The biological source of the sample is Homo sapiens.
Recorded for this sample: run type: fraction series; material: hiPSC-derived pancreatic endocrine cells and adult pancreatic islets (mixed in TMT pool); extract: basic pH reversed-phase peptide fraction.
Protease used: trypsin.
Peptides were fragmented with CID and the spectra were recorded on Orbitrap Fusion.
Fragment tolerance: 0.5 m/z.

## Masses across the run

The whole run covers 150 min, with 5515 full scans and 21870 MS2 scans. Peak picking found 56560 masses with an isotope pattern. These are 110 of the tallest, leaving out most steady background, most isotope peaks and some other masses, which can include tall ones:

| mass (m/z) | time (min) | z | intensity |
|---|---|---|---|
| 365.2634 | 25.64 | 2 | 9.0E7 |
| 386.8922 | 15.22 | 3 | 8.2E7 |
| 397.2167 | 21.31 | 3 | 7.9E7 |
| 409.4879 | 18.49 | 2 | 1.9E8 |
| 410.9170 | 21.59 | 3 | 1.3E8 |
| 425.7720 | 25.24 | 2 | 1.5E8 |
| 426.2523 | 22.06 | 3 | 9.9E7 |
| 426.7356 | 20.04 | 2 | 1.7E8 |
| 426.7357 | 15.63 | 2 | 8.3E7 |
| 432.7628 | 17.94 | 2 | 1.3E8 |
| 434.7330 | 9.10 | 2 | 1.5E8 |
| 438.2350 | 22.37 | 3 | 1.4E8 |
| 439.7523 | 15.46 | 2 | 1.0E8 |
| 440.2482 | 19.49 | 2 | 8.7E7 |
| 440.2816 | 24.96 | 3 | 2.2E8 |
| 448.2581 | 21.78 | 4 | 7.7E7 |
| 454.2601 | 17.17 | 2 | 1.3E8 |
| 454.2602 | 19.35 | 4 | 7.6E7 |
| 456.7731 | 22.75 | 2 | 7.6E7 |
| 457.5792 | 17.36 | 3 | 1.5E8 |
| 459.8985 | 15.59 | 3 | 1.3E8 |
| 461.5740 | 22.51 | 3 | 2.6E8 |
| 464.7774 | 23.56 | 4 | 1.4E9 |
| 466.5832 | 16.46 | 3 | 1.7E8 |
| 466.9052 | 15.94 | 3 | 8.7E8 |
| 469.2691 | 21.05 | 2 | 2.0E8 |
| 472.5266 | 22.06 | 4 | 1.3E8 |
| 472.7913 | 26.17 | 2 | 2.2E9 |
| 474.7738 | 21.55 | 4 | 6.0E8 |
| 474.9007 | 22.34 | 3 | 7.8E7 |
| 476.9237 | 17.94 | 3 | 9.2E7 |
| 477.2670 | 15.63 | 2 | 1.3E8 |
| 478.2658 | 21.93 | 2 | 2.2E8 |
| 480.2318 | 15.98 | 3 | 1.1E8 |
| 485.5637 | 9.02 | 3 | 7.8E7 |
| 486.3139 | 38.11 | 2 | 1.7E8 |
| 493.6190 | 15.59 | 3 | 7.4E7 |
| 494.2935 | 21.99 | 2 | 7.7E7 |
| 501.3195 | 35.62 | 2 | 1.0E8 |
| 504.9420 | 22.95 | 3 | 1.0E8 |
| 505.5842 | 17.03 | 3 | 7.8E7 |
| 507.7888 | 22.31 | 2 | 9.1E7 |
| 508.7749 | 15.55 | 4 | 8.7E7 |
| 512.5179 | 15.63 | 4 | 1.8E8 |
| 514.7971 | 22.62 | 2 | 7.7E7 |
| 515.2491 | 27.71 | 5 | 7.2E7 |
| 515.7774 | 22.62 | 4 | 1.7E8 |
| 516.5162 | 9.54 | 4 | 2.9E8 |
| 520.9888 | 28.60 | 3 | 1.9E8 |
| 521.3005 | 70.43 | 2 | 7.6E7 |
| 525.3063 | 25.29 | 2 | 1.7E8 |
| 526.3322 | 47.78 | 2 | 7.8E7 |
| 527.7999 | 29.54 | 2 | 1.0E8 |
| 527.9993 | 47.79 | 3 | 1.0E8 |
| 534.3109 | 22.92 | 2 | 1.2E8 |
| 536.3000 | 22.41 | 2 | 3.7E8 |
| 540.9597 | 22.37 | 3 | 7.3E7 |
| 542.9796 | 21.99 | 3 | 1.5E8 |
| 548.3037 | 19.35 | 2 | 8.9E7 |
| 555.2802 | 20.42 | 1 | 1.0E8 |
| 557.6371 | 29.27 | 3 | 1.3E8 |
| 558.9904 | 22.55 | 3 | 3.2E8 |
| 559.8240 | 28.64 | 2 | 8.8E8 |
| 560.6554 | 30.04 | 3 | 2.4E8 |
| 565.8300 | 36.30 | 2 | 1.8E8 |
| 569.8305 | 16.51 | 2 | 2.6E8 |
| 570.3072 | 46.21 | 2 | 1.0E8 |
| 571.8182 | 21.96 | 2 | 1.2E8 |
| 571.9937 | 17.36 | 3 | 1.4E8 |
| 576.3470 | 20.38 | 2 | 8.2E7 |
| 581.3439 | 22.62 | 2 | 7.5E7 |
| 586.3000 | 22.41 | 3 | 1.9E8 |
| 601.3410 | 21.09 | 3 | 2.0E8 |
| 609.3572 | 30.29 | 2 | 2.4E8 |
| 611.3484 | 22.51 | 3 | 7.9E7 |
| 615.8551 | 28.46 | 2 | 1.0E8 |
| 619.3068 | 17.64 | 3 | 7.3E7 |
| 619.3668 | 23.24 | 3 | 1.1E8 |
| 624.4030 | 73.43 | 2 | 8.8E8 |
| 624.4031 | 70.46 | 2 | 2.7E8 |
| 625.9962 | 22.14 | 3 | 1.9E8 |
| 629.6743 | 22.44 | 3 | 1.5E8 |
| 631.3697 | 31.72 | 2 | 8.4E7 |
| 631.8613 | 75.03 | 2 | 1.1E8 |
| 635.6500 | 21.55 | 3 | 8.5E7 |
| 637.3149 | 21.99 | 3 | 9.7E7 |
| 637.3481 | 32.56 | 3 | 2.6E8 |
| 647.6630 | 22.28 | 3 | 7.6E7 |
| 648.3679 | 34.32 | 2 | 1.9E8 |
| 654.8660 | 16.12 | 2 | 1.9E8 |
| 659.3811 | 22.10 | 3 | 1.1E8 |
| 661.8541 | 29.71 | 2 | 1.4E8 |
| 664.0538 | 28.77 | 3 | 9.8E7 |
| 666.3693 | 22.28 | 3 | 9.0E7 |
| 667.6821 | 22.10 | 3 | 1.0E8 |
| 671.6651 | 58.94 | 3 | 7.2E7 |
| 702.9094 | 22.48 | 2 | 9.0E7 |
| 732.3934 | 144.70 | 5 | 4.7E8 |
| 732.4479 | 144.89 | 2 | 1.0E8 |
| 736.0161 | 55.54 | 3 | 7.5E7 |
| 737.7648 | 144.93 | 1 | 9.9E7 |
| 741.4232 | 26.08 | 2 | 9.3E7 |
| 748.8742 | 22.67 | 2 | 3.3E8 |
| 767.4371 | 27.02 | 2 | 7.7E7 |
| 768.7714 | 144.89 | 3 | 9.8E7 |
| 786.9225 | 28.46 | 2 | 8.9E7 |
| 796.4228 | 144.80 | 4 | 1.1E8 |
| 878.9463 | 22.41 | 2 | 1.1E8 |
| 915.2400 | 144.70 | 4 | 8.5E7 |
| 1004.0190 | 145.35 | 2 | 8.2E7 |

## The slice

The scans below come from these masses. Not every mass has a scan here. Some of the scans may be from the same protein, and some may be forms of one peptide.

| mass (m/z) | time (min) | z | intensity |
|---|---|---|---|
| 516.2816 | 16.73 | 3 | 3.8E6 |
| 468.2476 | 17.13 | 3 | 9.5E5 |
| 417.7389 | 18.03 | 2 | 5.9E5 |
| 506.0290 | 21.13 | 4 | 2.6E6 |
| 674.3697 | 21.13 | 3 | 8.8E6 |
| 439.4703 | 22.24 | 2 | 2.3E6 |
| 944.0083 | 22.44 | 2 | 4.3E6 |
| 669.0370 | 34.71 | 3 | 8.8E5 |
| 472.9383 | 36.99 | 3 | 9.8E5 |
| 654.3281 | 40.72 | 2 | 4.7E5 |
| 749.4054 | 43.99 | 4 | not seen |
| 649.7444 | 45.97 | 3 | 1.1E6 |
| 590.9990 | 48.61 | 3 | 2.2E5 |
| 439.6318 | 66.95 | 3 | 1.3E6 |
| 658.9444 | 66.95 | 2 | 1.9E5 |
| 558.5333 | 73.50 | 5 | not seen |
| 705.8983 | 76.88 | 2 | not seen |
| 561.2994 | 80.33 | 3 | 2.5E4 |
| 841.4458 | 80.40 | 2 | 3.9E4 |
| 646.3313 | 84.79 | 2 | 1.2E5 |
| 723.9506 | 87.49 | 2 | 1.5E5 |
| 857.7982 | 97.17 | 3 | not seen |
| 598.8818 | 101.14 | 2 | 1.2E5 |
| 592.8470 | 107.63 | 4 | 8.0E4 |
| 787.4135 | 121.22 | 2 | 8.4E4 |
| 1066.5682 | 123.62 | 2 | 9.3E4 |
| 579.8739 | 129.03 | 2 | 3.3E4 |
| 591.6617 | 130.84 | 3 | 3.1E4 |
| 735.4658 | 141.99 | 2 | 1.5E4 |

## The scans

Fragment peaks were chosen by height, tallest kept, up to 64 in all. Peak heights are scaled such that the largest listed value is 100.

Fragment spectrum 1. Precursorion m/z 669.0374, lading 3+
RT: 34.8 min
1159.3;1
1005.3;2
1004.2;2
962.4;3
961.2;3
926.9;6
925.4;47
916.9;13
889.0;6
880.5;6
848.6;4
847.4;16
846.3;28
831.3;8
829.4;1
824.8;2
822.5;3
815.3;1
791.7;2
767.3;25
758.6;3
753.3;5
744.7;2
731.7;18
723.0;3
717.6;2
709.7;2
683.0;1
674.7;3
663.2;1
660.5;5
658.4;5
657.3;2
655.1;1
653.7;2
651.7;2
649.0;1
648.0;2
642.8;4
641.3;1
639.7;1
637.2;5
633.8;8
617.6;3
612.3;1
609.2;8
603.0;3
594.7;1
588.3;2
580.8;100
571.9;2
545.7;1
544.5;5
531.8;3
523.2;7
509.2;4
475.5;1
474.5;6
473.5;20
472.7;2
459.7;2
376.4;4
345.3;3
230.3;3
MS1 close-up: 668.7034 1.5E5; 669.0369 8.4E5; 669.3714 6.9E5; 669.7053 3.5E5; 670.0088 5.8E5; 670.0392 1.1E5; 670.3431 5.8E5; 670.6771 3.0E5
Possible peptides:
#1 [TMT6plex]-DENK[TMT6plex]VDGMNAPK[TMT6plex], probability 0.99
Source protein: Eukaryotic translation initiation factor 4B (EIF4B, P23588)
What each peak is: 376.4 [y1], 544.5 [y3], 658.4 [y4], 846.3 [y6], 831.3 [y11++], 345.3 [b1], 609.2 [b7++], 674.7 [b8++], 731.7 [b9++], 767.3 [b10++], 473.5 [y2 or b4++], 545.7 [y3 13C], 847.4 [y6 13C]

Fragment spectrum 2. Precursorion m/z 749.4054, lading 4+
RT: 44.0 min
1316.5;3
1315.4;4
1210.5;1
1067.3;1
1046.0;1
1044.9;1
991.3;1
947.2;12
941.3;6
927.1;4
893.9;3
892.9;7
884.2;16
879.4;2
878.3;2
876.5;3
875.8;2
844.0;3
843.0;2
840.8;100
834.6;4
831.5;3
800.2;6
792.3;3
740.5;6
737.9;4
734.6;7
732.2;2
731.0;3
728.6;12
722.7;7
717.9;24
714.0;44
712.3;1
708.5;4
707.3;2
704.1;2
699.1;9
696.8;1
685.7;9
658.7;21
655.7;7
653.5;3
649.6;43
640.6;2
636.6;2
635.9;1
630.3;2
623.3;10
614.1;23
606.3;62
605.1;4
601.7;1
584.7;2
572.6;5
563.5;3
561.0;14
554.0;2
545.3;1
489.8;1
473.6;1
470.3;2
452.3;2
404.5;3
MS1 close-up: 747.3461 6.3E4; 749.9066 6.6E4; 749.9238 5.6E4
Possible peptides:
#1 [TMT6plex]-DHTDQTSETAPDASVPPSVK[TMT6plex]PK[TMT6plex], probability 0.99
Source protein: (E3-independent) E2 ubiquitin-conjugating enzyme (UBE2O, Q9C0C9)
What each peak is: 606.3 [y7++], 699.1 [y9++], 734.6 [y10++], 792.3 [y11++], 840.8 [y12++], 561.0 [y12+++], 623.3 [b9++], 1315.4 [b10], 658.7 [b10++], 892.9 [b15++], 941.3 [b16++], 717.9 [y17-H2O+++], 884.2 [b15-H2O++ or y21+++], 1316.5 [b10 13C]

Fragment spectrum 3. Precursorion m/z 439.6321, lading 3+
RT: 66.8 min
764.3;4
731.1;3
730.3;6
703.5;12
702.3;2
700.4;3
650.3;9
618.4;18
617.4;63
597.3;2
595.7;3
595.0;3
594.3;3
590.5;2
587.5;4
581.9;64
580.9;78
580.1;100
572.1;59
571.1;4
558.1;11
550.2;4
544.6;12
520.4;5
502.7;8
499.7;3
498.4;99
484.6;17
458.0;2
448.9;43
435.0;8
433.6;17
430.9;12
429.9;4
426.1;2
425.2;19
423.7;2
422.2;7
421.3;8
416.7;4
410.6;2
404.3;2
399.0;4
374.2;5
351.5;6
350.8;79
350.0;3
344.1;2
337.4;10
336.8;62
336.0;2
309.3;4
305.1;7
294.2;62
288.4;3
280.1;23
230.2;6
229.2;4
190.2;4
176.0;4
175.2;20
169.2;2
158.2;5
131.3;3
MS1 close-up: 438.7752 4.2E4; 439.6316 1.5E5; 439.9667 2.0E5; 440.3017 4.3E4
Possible peptides:
#1 [TMT6plex]-K[TMT6plex]IPVVFR, probability 0.99
Source protein: S-formylglutathione hydrolase (ESD, P10768)
What each peak is: 175.2 [y1], 421.3 [y3], 520.4 [y4], 617.4 [y5], 309.3 [y5++], 587.5 [b1], 294.2 [b1++], 350.8 [b2++], 448.9 [b4++], 498.4 [b5++], 572.1 [b6++], 305.1 [y2-NH3], 433.6 [parent-H2O+++], 618.4 [y5 13C]

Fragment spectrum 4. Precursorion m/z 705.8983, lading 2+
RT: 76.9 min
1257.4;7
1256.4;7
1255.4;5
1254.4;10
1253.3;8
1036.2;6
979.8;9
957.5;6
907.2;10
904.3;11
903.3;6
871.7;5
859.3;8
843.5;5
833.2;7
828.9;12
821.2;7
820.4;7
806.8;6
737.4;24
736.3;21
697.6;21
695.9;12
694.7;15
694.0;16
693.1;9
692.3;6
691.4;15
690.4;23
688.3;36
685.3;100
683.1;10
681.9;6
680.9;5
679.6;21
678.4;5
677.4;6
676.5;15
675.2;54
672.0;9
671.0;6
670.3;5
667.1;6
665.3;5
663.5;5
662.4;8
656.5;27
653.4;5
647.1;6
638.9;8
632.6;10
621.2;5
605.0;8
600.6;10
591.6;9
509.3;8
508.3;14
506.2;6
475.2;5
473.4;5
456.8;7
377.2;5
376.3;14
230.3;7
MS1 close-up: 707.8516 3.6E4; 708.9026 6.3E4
Possible peptides:
#1 [TMT6plex]-YDLDGLEK[TMT6plex], probability 0.90
Source protein: Torsin-4A (TOR4A, Q9NXH8)
What each peak is: 376.3 [y1], 675.2 [y4], 508.3 [b2], 621.2 [b3], 736.3 [b4]

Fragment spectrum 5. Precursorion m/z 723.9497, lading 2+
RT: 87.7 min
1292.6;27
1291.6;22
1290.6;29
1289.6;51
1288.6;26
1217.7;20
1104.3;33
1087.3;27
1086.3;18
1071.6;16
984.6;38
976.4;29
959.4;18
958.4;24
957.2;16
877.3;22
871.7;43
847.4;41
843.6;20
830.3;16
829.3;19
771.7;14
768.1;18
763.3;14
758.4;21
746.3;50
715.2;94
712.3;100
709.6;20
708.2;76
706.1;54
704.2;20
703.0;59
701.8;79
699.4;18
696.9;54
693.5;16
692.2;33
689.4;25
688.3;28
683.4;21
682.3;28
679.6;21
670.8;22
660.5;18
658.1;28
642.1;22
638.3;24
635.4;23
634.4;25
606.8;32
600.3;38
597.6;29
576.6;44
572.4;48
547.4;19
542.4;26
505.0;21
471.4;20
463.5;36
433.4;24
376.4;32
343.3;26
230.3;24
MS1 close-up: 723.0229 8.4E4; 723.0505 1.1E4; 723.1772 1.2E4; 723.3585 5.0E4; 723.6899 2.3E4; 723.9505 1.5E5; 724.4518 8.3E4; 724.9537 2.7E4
Possible peptides:
#1 [TMT6plex]-LQETGLLSK[TMT6plex], probability 0.99
Source protein: Histone deacetylase 5 (HDAC5, Q9UQL6)
What each peak is: 376.4 [y1], 463.5 [y2], 576.6 [y3], 746.3 [y5], 847.4 [y6], 976.4 [y7], 1104.3 [y8], 343.3 [b1], 471.4 [b2], 600.3 [b3], 758.4 [b5], 871.7 [b6], 984.6 [b7], 1071.6 [b8], 572.4 [a3], 715.2 [parent-H2O++]

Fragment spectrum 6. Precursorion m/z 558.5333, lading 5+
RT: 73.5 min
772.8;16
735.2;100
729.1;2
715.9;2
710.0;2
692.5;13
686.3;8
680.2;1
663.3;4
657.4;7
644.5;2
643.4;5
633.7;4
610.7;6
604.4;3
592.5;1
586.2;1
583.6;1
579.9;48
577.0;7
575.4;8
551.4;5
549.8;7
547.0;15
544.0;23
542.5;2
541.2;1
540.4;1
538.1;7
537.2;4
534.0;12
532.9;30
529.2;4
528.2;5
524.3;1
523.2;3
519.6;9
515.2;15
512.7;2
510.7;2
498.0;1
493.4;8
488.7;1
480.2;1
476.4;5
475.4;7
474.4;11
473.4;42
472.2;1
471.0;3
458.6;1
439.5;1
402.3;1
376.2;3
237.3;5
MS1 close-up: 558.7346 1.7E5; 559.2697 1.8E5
Possible peptides:
#1 [TMT6plex]-K[TMT6plex]PRPPPALGPEETSASAGLPK[TMT6plex] via the M+1 peak, probability 0.99
Source protein: Protein SET (SET, Q01105)
What each peak is: 376.2 [y1], 473.4 [y2], 643.4 [y4], 692.5 [b16+++], 772.8 [b19+++], 735.2 [b18+++ or b10++], 474.4 [y2 13C], 644.5 [y4 13C]

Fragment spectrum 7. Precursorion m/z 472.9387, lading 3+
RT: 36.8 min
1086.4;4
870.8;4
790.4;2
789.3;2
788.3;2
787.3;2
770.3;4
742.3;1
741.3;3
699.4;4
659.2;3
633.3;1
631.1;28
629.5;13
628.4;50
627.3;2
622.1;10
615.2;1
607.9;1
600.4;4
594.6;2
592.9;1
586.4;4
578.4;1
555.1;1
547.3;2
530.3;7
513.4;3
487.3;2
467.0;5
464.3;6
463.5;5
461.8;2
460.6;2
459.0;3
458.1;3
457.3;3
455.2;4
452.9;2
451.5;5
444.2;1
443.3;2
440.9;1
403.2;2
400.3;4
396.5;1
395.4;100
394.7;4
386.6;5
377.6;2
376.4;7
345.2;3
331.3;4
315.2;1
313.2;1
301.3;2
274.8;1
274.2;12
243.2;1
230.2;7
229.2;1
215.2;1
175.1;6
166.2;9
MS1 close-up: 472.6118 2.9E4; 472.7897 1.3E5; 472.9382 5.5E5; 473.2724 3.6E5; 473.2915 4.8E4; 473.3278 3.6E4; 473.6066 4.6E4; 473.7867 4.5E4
Possible peptides:
#1 [TMT6plex]-AVLDLESERR, probability 0.99
Source protein: Helicase-like transcription factor (HLTF, Q14527)
What each peak is: 175.1 [y1], 331.3 [y2], 166.2 [y2++], 547.3 [y4], 274.2 [y4++], 789.3 [y6], 395.4 [y6++], 452.9 [y7++], 301.3 [b1], 400.3 [b2], 513.4 [b3], 628.4 [b4], 622.1 [b9++], 443.3 [y3-NH3], 530.3 [y4-NH3], 600.4 [a4], 629.5 [b4 13C]

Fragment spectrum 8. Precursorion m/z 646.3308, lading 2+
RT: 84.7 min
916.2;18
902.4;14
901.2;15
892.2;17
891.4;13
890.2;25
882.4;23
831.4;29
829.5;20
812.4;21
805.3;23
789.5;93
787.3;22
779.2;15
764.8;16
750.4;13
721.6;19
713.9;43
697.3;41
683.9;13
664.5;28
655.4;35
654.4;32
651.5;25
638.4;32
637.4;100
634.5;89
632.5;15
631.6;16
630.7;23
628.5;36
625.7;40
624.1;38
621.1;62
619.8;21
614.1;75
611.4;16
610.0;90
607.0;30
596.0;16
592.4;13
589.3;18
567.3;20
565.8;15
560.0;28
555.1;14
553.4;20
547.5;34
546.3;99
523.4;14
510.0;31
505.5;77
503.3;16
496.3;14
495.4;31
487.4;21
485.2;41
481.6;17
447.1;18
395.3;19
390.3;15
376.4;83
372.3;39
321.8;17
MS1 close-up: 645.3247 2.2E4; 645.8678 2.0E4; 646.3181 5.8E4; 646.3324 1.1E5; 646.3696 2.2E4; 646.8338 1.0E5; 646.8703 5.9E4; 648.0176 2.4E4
Possible peptides:
#1 [Acetyl]-MESIFHEK[TMT6plex], probability 0.98
Source protein: Ataxin-3 (ATXN3, P54252)
What each peak is: 376.4 [y1], 505.5 [y2], 789.5 [y4], 395.3 [y4++], 495.4 [y6++], 560.0 [y7++], 390.3 [b3], 503.3 [b4], 787.3 [b6], 487.4 [y2-H2O], 372.3 [b3-H2O], 637.4 [parent-H2O++]

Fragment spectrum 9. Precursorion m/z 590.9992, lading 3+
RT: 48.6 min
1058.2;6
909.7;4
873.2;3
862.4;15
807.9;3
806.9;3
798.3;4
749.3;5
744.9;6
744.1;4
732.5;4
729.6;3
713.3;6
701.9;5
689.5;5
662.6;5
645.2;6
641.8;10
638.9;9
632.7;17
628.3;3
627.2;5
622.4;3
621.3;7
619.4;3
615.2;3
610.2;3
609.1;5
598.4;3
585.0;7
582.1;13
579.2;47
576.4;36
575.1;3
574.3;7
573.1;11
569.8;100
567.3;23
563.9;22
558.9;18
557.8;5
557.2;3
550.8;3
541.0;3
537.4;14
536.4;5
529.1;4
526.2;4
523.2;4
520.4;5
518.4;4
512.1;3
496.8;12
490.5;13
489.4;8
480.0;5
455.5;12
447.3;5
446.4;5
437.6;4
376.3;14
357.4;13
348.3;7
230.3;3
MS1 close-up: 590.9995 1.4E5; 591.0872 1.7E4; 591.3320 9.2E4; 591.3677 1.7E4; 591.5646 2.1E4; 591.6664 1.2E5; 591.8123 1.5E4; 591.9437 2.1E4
Possible peptides:
#1 [TMT6plex]-EM[Oxidation]DQLPVHSIK[TMT6plex], probability 0.99
Source protein: General transcription factor 3C polypeptide 4 (GTF3C4, Q9UKN8)
What each peak is: 376.3 [y1], 489.4 [y2], 576.4 [y3], 357.4 [y4++], 909.7 [y6], 455.5 [y6++], 621.3 [b3], 749.3 [b4], 862.4 [b5], 598.4 [b8++], 641.8 [b9++], 622.4 [b3 13C]

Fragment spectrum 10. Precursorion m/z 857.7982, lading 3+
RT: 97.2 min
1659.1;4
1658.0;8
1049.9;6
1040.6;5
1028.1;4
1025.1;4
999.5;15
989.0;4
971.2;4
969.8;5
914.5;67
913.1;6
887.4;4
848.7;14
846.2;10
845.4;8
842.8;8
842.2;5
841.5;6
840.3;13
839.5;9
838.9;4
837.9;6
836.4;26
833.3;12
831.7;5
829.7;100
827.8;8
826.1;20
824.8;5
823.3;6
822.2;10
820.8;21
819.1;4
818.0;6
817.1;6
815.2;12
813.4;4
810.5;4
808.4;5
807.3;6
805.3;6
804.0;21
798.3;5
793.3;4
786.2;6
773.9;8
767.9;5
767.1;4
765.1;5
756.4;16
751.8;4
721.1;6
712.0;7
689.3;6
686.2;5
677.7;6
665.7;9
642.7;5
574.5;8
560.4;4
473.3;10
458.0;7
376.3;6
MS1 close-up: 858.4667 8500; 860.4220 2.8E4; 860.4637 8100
Possible peptides:
#1 [TMT6plex]-LSLSHSPSVFSSAQPQDTPK[TMT6plex], probability 0.99
Source protein: Protein Shroom2 (SHROOM2, Q13796)
What each peak is: 376.3 [y1], 473.3 [y2], 574.5 [y3], 689.3 [y4], 914.5 [y6], 458.0 [y6++], 1658.0 [b14], 829.7 [b14++], 999.5 [b17++], 836.4 [b6-H2O], 756.4 [b13-H2O++], 820.8 [b14-H2O++], 1659.1 [b14 13C]

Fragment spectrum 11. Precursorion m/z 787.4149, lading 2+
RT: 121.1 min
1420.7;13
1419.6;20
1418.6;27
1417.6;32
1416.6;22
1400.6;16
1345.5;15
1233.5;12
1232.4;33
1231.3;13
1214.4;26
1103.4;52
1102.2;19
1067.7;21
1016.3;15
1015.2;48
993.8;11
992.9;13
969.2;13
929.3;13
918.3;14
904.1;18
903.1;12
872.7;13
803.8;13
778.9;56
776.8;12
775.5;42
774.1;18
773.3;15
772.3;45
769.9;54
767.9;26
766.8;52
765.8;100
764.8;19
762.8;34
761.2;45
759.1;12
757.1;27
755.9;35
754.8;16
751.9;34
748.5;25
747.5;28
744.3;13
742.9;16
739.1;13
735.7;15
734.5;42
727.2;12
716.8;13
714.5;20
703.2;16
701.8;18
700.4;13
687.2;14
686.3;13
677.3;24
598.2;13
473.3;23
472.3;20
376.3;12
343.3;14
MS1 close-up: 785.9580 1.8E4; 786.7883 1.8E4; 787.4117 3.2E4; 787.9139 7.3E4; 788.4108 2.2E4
Possible peptides:
#1 [TMT6plex]-IESSGVTYFWR, probability 0.90
Source protein: General transcription factor 3C polypeptide 4 (GTF3C4, Q9UKN8)
What each peak is: 772.3 [y5], 1015.2 [y8], 343.3 [b1], 472.3 [b2], 703.2 [b5], 773.3 [y5 13C], 1016.3 [y8 13C]

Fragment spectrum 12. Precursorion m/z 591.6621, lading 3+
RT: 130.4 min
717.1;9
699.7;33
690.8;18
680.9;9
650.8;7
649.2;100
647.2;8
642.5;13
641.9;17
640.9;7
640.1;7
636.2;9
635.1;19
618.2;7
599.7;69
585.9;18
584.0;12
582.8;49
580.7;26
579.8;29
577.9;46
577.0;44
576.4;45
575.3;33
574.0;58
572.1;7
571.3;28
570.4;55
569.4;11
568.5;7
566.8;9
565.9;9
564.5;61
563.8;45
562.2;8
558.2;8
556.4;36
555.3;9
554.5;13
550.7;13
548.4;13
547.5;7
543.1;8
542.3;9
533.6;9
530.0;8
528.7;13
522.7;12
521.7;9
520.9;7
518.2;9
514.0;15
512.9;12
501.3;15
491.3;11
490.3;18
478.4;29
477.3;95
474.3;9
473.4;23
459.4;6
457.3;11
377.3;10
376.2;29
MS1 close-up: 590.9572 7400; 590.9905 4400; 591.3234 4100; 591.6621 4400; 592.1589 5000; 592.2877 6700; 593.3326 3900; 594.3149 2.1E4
Possible peptides:
#1 [TMT6plex]-LNIFDM[Oxidation]M[Oxidation]AVTK[TMT6plex], probability 0.99
Source protein: Small ribosomal subunit protein mS31 (MRPS31, Q92665)
What each peak is: 376.2 [y1], 477.3 [y2], 576.4 [y3], 647.2 [y4], 528.7 [y7++], 457.3 [b2], 570.4 [b3], 490.3 [b6++], 563.8 [b7++], 599.7 [b8++], 649.2 [b9++], 699.7 [b10++], 542.3 [a3], 377.3 [y1 13C], 478.4 [y2 13C]

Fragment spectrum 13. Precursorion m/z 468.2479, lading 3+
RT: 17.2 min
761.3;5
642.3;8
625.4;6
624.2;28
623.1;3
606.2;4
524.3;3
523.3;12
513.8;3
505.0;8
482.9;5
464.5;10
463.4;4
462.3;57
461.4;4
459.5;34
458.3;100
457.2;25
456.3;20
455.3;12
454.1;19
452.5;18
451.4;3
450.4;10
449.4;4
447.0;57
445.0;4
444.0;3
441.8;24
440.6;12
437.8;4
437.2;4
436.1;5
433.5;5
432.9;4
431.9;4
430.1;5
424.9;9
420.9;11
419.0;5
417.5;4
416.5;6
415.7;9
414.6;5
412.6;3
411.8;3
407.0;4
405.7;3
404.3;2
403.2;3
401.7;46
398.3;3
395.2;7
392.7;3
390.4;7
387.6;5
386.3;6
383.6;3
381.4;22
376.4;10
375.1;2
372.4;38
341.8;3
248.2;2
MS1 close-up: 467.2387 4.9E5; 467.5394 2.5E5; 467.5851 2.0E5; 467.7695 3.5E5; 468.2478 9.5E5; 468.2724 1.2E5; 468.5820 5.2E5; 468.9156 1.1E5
Possible peptides:
#1 [TMT6plex]-IDPSHTQGYR, probability 0.95
Source protein: Interleukin-6 receptor subunit beta (IL6ST, P40189)
What each peak is: 395.2 [y3], 523.3 [y4], 624.2 [y5], 761.3 [y6], 424.9 [y7++], 458.3 [b2], 642.3 [b4], 440.6 [b6++], 415.7 [y7-H2O++], 464.5 [y8-H2O++], 381.4 [y6++ or b5-H2O++], 462.3 [parent-H2O+++], 459.5 [b2 13C], 625.4 [y5 13C]

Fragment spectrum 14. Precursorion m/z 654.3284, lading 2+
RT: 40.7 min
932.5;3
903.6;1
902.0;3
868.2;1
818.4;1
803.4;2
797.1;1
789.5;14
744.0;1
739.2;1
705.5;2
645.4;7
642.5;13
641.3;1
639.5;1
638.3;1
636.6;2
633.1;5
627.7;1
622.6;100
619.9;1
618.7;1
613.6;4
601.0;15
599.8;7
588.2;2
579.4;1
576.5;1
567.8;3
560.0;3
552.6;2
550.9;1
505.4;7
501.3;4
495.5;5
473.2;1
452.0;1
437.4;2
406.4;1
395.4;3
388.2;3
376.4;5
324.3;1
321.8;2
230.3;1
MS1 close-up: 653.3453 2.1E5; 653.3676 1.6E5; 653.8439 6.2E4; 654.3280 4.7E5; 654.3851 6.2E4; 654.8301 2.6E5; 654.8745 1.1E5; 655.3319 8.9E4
Against scan 8, the neutral mass is about 16.00 Da heavier. Recurring here: that scan's y1, y2, y4, y4++, y6++ and y7++. Shifted by that mass: that scan's b6 to 803.4.
Possible peptides:
#1 [Acetyl]-M[Oxidation]ESIFHEK[TMT6plex], probability 0.99
Source protein: Ataxin-3 (ATXN3, P54252)
What each peak is: 376.4 [y1], 505.4 [y2], 642.5 [y3], 789.5 [y4], 395.4 [y4++], 495.5 [y6++], 560.0 [y7++], 803.4 [b6], 932.5 [b7], 388.2 [b3-H2O], 501.3 [b4-H2O], 645.4 [parent-H2O++]

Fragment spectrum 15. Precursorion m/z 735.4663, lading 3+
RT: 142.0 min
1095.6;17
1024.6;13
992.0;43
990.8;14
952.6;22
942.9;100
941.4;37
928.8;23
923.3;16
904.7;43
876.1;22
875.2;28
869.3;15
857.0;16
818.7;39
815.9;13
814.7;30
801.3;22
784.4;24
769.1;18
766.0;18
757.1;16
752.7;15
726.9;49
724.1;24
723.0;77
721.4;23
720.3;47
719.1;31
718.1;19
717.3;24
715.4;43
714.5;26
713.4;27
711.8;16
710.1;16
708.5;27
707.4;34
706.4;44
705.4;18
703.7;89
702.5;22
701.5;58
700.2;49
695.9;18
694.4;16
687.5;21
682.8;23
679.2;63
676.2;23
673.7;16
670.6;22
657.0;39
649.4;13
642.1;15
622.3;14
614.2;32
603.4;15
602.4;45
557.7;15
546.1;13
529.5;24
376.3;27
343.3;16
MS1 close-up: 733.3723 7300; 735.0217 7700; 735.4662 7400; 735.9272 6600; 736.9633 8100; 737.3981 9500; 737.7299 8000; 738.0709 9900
Possible peptides: unassigned

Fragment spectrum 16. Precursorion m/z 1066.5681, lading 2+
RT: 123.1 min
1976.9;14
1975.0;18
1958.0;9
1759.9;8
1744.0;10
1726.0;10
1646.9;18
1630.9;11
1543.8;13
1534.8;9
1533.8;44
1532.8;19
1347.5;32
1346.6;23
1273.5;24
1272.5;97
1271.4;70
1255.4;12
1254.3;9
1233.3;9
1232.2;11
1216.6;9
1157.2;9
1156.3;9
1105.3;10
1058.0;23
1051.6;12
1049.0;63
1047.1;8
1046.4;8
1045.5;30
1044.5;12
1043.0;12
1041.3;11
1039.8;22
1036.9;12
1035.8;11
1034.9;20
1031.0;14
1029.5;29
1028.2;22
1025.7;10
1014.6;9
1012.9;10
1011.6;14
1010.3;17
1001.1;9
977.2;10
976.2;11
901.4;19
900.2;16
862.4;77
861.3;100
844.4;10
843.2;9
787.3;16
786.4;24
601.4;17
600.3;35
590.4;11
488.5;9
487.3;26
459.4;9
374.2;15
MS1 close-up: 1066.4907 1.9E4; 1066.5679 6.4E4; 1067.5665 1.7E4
Possible peptides:
#1 [TMT6plex]-GSLLWNQQDGTLSLSQR, probability 0.99
Source protein: ER membrane protein complex subunit 10 (EMC10, Q5UCC4)
What each peak is: 590.4 [y5], 861.3 [y8], 1346.6 [y12], 1532.8 [y13], 374.2 [b2], 487.3 [b3], 600.3 [b4], 786.4 [b5], 900.2 [b6], 1028.2 [b7], 1271.4 [b9], 1958.0 [b16], 844.4 [y8-NH3], 1010.3 [b7-H2O], 1011.6 [b7-NH3], 1726.0 [b14-NH3], 459.4 [a3], 488.5 [b3 13C], 601.4 [b4 13C]

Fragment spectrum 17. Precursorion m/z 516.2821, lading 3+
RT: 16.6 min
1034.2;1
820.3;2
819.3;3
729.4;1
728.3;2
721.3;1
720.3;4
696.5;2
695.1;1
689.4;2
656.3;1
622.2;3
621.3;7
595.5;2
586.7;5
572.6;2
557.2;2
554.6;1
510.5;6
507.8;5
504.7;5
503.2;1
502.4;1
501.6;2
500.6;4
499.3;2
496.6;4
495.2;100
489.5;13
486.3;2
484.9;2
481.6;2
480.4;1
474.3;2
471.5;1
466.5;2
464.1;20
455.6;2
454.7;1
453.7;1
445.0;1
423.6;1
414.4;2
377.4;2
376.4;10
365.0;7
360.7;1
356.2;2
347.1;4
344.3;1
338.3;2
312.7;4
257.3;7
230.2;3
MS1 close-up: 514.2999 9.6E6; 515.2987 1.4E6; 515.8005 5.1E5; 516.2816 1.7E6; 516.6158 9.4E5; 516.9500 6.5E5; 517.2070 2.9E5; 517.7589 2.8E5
Possible peptides:
#1 [TMT6plex]-EM[Oxidation]DVVSQHK[TMT6plex], probability 0.98
Source protein: Stalled ribosome sensor GCN1 (GCN1, Q92616)
What each peak is: 376.4 [y1], 257.3 [y2++], 728.3 [y4], 464.1 [y6++], 621.3 [b3], 720.3 [b4], 819.3 [b5], 495.2 [y2-H2O], 377.4 [y1 13C], 622.2 [b3 13C], 721.3 [b4 13C], 729.4 [y4 13C], 820.3 [b5 13C]

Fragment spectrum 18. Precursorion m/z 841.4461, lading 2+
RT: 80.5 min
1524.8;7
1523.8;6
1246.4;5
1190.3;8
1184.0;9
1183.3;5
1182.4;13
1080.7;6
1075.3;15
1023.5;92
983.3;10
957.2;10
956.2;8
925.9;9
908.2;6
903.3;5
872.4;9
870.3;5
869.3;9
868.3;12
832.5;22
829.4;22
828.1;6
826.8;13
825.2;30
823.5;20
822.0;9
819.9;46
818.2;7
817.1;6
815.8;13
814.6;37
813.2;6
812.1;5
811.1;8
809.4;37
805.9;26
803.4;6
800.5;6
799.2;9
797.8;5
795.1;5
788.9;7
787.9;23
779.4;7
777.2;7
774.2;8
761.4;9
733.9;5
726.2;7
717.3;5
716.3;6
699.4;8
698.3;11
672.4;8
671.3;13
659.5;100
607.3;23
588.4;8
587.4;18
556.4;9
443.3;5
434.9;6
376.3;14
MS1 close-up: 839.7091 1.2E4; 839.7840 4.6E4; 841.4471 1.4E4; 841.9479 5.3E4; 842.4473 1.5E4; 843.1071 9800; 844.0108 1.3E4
Possible peptides:
#1 [TMT6plex]-YVDATEDPWK[TMT6plex], probability 0.99
Source protein: S-formylglutathione hydrolase (ESD, P10768)
What each peak is: 376.3 [y1], 659.5 [y3], 607.3 [b3], 779.4 [b5], 1023.5 [b7], 443.3 [y5-H2O++], 761.4 [b5-H2O], 832.5 [parent-H2O++]

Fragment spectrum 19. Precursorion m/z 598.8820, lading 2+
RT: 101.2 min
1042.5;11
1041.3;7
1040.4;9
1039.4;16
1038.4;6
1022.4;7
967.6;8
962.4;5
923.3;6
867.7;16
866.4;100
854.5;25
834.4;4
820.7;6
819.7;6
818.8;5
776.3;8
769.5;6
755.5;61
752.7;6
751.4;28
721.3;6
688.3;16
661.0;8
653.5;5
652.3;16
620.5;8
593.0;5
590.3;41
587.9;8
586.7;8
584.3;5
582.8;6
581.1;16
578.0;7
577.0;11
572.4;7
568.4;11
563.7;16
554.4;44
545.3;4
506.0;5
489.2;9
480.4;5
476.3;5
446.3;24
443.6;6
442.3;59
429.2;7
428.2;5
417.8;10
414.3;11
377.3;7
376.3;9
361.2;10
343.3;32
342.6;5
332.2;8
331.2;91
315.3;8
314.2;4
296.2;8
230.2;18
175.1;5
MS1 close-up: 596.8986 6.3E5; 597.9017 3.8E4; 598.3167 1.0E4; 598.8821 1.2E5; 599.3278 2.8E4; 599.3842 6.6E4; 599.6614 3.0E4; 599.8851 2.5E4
Possible peptides: not identified

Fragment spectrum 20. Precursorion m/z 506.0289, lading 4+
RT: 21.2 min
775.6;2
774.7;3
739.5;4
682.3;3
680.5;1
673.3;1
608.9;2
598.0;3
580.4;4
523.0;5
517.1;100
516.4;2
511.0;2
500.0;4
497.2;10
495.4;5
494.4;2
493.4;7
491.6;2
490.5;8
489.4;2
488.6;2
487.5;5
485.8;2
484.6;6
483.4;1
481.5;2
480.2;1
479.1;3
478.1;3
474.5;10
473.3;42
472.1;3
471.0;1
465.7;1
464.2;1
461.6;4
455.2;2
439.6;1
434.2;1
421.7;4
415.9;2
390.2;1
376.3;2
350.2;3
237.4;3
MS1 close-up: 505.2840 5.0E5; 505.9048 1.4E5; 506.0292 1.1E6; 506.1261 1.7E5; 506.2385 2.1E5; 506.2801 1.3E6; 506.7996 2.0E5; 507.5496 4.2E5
Possible peptides:
#1 [TMT6plex]-DENK[TMT6plex]VDGM[Oxidation]NAPK[TMT6plex], probability 0.99
Source protein: Eukaryotic translation initiation factor 4B (EIF4B, P23588)
What each peak is: 376.3 [y1], 473.3 [y2], 517.1 [y10+++], 523.0 [b5++], 580.4 [b6++], 739.5 [b9++], 474.5 [y2 13C]

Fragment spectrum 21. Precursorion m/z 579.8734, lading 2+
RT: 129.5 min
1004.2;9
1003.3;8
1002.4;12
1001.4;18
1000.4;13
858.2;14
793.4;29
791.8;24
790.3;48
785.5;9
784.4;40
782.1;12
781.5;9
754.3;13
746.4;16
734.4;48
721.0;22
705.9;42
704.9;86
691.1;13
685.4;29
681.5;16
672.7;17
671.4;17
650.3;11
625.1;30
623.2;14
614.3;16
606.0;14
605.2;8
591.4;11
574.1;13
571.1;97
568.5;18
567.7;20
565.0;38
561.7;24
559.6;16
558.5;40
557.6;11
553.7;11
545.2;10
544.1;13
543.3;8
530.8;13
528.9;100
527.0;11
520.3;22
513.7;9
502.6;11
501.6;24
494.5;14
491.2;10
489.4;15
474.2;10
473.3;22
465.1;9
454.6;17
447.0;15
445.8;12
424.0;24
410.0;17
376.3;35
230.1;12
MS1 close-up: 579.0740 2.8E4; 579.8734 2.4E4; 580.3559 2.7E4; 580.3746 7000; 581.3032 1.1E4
Possible peptides:
#1 [TMT6plex]-ASLLAVLSR, probability 0.95
Source protein: Torsin-4A (TOR4A, Q9NXH8)
What each peak is: 614.3 [b4], 685.4 [b5], 784.4 [b6], 473.3 [a3], 571.1 [parent-H2O++], 785.5 [b6 13C]

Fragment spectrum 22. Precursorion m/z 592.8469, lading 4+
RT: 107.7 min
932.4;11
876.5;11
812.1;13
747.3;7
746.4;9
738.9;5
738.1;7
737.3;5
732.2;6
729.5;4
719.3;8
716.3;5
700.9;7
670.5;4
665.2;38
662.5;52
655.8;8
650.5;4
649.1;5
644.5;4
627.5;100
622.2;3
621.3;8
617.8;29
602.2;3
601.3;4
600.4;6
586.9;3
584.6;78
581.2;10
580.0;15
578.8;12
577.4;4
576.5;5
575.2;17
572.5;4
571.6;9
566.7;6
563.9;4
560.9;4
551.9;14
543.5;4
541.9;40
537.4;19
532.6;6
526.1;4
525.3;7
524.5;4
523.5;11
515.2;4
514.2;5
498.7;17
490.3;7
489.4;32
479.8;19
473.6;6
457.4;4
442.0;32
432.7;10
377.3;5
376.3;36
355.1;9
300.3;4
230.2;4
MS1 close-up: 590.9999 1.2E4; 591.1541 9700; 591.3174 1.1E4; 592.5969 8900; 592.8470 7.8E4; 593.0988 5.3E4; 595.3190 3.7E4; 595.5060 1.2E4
Possible peptides:
#1 [TMT6plex]-ELEDK[TMT6plex]IHLGEEQLK[TMT6plex], probability 0.99
Source protein: Protein Shroom2 (SHROOM2, Q13796)
What each peak is: 376.3 [y1], 489.4 [y2], 746.4 [y4], 932.4 [y6], 523.5 [y7++], 432.7 [y9+++], 551.9 [y10+++], 716.3 [b4], 537.4 [b5++], 662.5 [b7++], 442.0 [b7+++], 479.8 [b8+++], 498.7 [b9+++], 812.1 [b10++], 541.9 [b10+++], 876.5 [b11++], 627.5 [b12+++], 665.2 [b13+++], 377.3 [y1 13C], 490.3 [y2 13C]

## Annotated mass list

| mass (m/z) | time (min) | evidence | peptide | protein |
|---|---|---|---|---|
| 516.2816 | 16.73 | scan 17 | [TMT6plex]-EM[Oxidation]DVVSQHK[TMT6plex] | GCN1 |
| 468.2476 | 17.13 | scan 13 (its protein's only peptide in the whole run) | [TMT6plex]-IDPSHTQGYR | IL6ST (rests on one peptide) |
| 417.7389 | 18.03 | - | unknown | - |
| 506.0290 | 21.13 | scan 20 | [TMT6plex]-DENK[TMT6plex]VDGM[Oxidation]NAPK[TMT6plex] | EIF4B |
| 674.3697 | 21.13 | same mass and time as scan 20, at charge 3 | [TMT6plex]-DENK[TMT6plex]VDGM[Oxidation]NAPK[TMT6plex] | EIF4B |
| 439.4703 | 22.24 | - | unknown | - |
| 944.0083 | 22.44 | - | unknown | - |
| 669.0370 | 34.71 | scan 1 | [TMT6plex]-DENK[TMT6plex]VDGMNAPK[TMT6plex] | EIF4B |
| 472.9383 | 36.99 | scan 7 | [TMT6plex]-AVLDLESERR | HLTF |
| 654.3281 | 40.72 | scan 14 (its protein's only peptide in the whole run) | [Acetyl]-M[Oxidation]ESIFHEK[TMT6plex] | ATXN3 (rests on one peptide) |
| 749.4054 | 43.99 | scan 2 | [TMT6plex]-DHTDQTSETAPDASVPPSVK[TMT6plex]PK[TMT6plex] | UBE2O |
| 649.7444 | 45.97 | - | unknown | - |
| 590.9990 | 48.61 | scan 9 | [TMT6plex]-EM[Oxidation]DQLPVHSIK[TMT6plex] | GTF3C4 |
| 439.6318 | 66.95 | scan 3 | [TMT6plex]-K[TMT6plex]IPVVFR | ESD |
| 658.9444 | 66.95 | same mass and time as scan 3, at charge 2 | [TMT6plex]-K[TMT6plex]IPVVFR | ESD |
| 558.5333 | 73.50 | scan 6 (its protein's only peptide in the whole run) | [TMT6plex]-K[TMT6plex]PRPPPALGPEETSASAGLPK[TMT6plex] via the M+1 peak | SET (rests on one peptide) |
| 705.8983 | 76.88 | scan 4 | [TMT6plex]-YDLDGLEK[TMT6plex] | TOR4A |
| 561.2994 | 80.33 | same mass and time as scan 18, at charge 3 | [TMT6plex]-YVDATEDPWK[TMT6plex] | ESD |
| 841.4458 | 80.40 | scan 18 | [TMT6plex]-YVDATEDPWK[TMT6plex] | ESD |
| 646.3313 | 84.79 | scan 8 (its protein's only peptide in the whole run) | [Acetyl]-MESIFHEK[TMT6plex] | ATXN3 (rests on one peptide) |
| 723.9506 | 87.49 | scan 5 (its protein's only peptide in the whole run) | [TMT6plex]-LQETGLLSK[TMT6plex] | HDAC5 (rests on one peptide) |
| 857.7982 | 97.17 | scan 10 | [TMT6plex]-LSLSHSPSVFSSAQPQDTPK[TMT6plex] | SHROOM2 |
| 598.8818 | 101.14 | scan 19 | unknown | - |
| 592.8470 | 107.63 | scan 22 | [TMT6plex]-ELEDK[TMT6plex]IHLGEEQLK[TMT6plex] | SHROOM2 |
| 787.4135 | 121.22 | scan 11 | [TMT6plex]-IESSGVTYFWR | GTF3C4 |
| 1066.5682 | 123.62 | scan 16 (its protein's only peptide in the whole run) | [TMT6plex]-GSLLWNQQDGTLSLSQR | EMC10 (rests on one peptide) |
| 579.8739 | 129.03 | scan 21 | [TMT6plex]-ASLLAVLSR | TOR4A |
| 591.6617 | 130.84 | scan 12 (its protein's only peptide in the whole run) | [TMT6plex]-LNIFDM[Oxidation]M[Oxidation]AVTK[TMT6plex] | MRPS31 (rests on one peptide) |
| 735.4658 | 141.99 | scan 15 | unknown | - |

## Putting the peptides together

- Scans 3 and 18: 2 peptides of S-formylglutathione hydrolase (ESD, P10768). These scans cover residues 106-115 and 247-253 of its 282 residues.
- Scans 4 and 21: 2 peptides of Torsin-4A (TOR4A, Q9NXH8). These scans cover residues 148-155 and 342-350 of its 423 residues.
- Scans 9 and 11: 2 peptides of General transcription factor 3C polypeptide 4 (GTF3C4, Q9UKN8). These scans cover residues 365-375 and 565-575 of its 822 residues.
- Scans 10 and 22: 2 peptides of Protein Shroom2 (SHROOM2, Q13796). These scans cover residues 1109-1128 and 1591-1604 of its 1616 residues.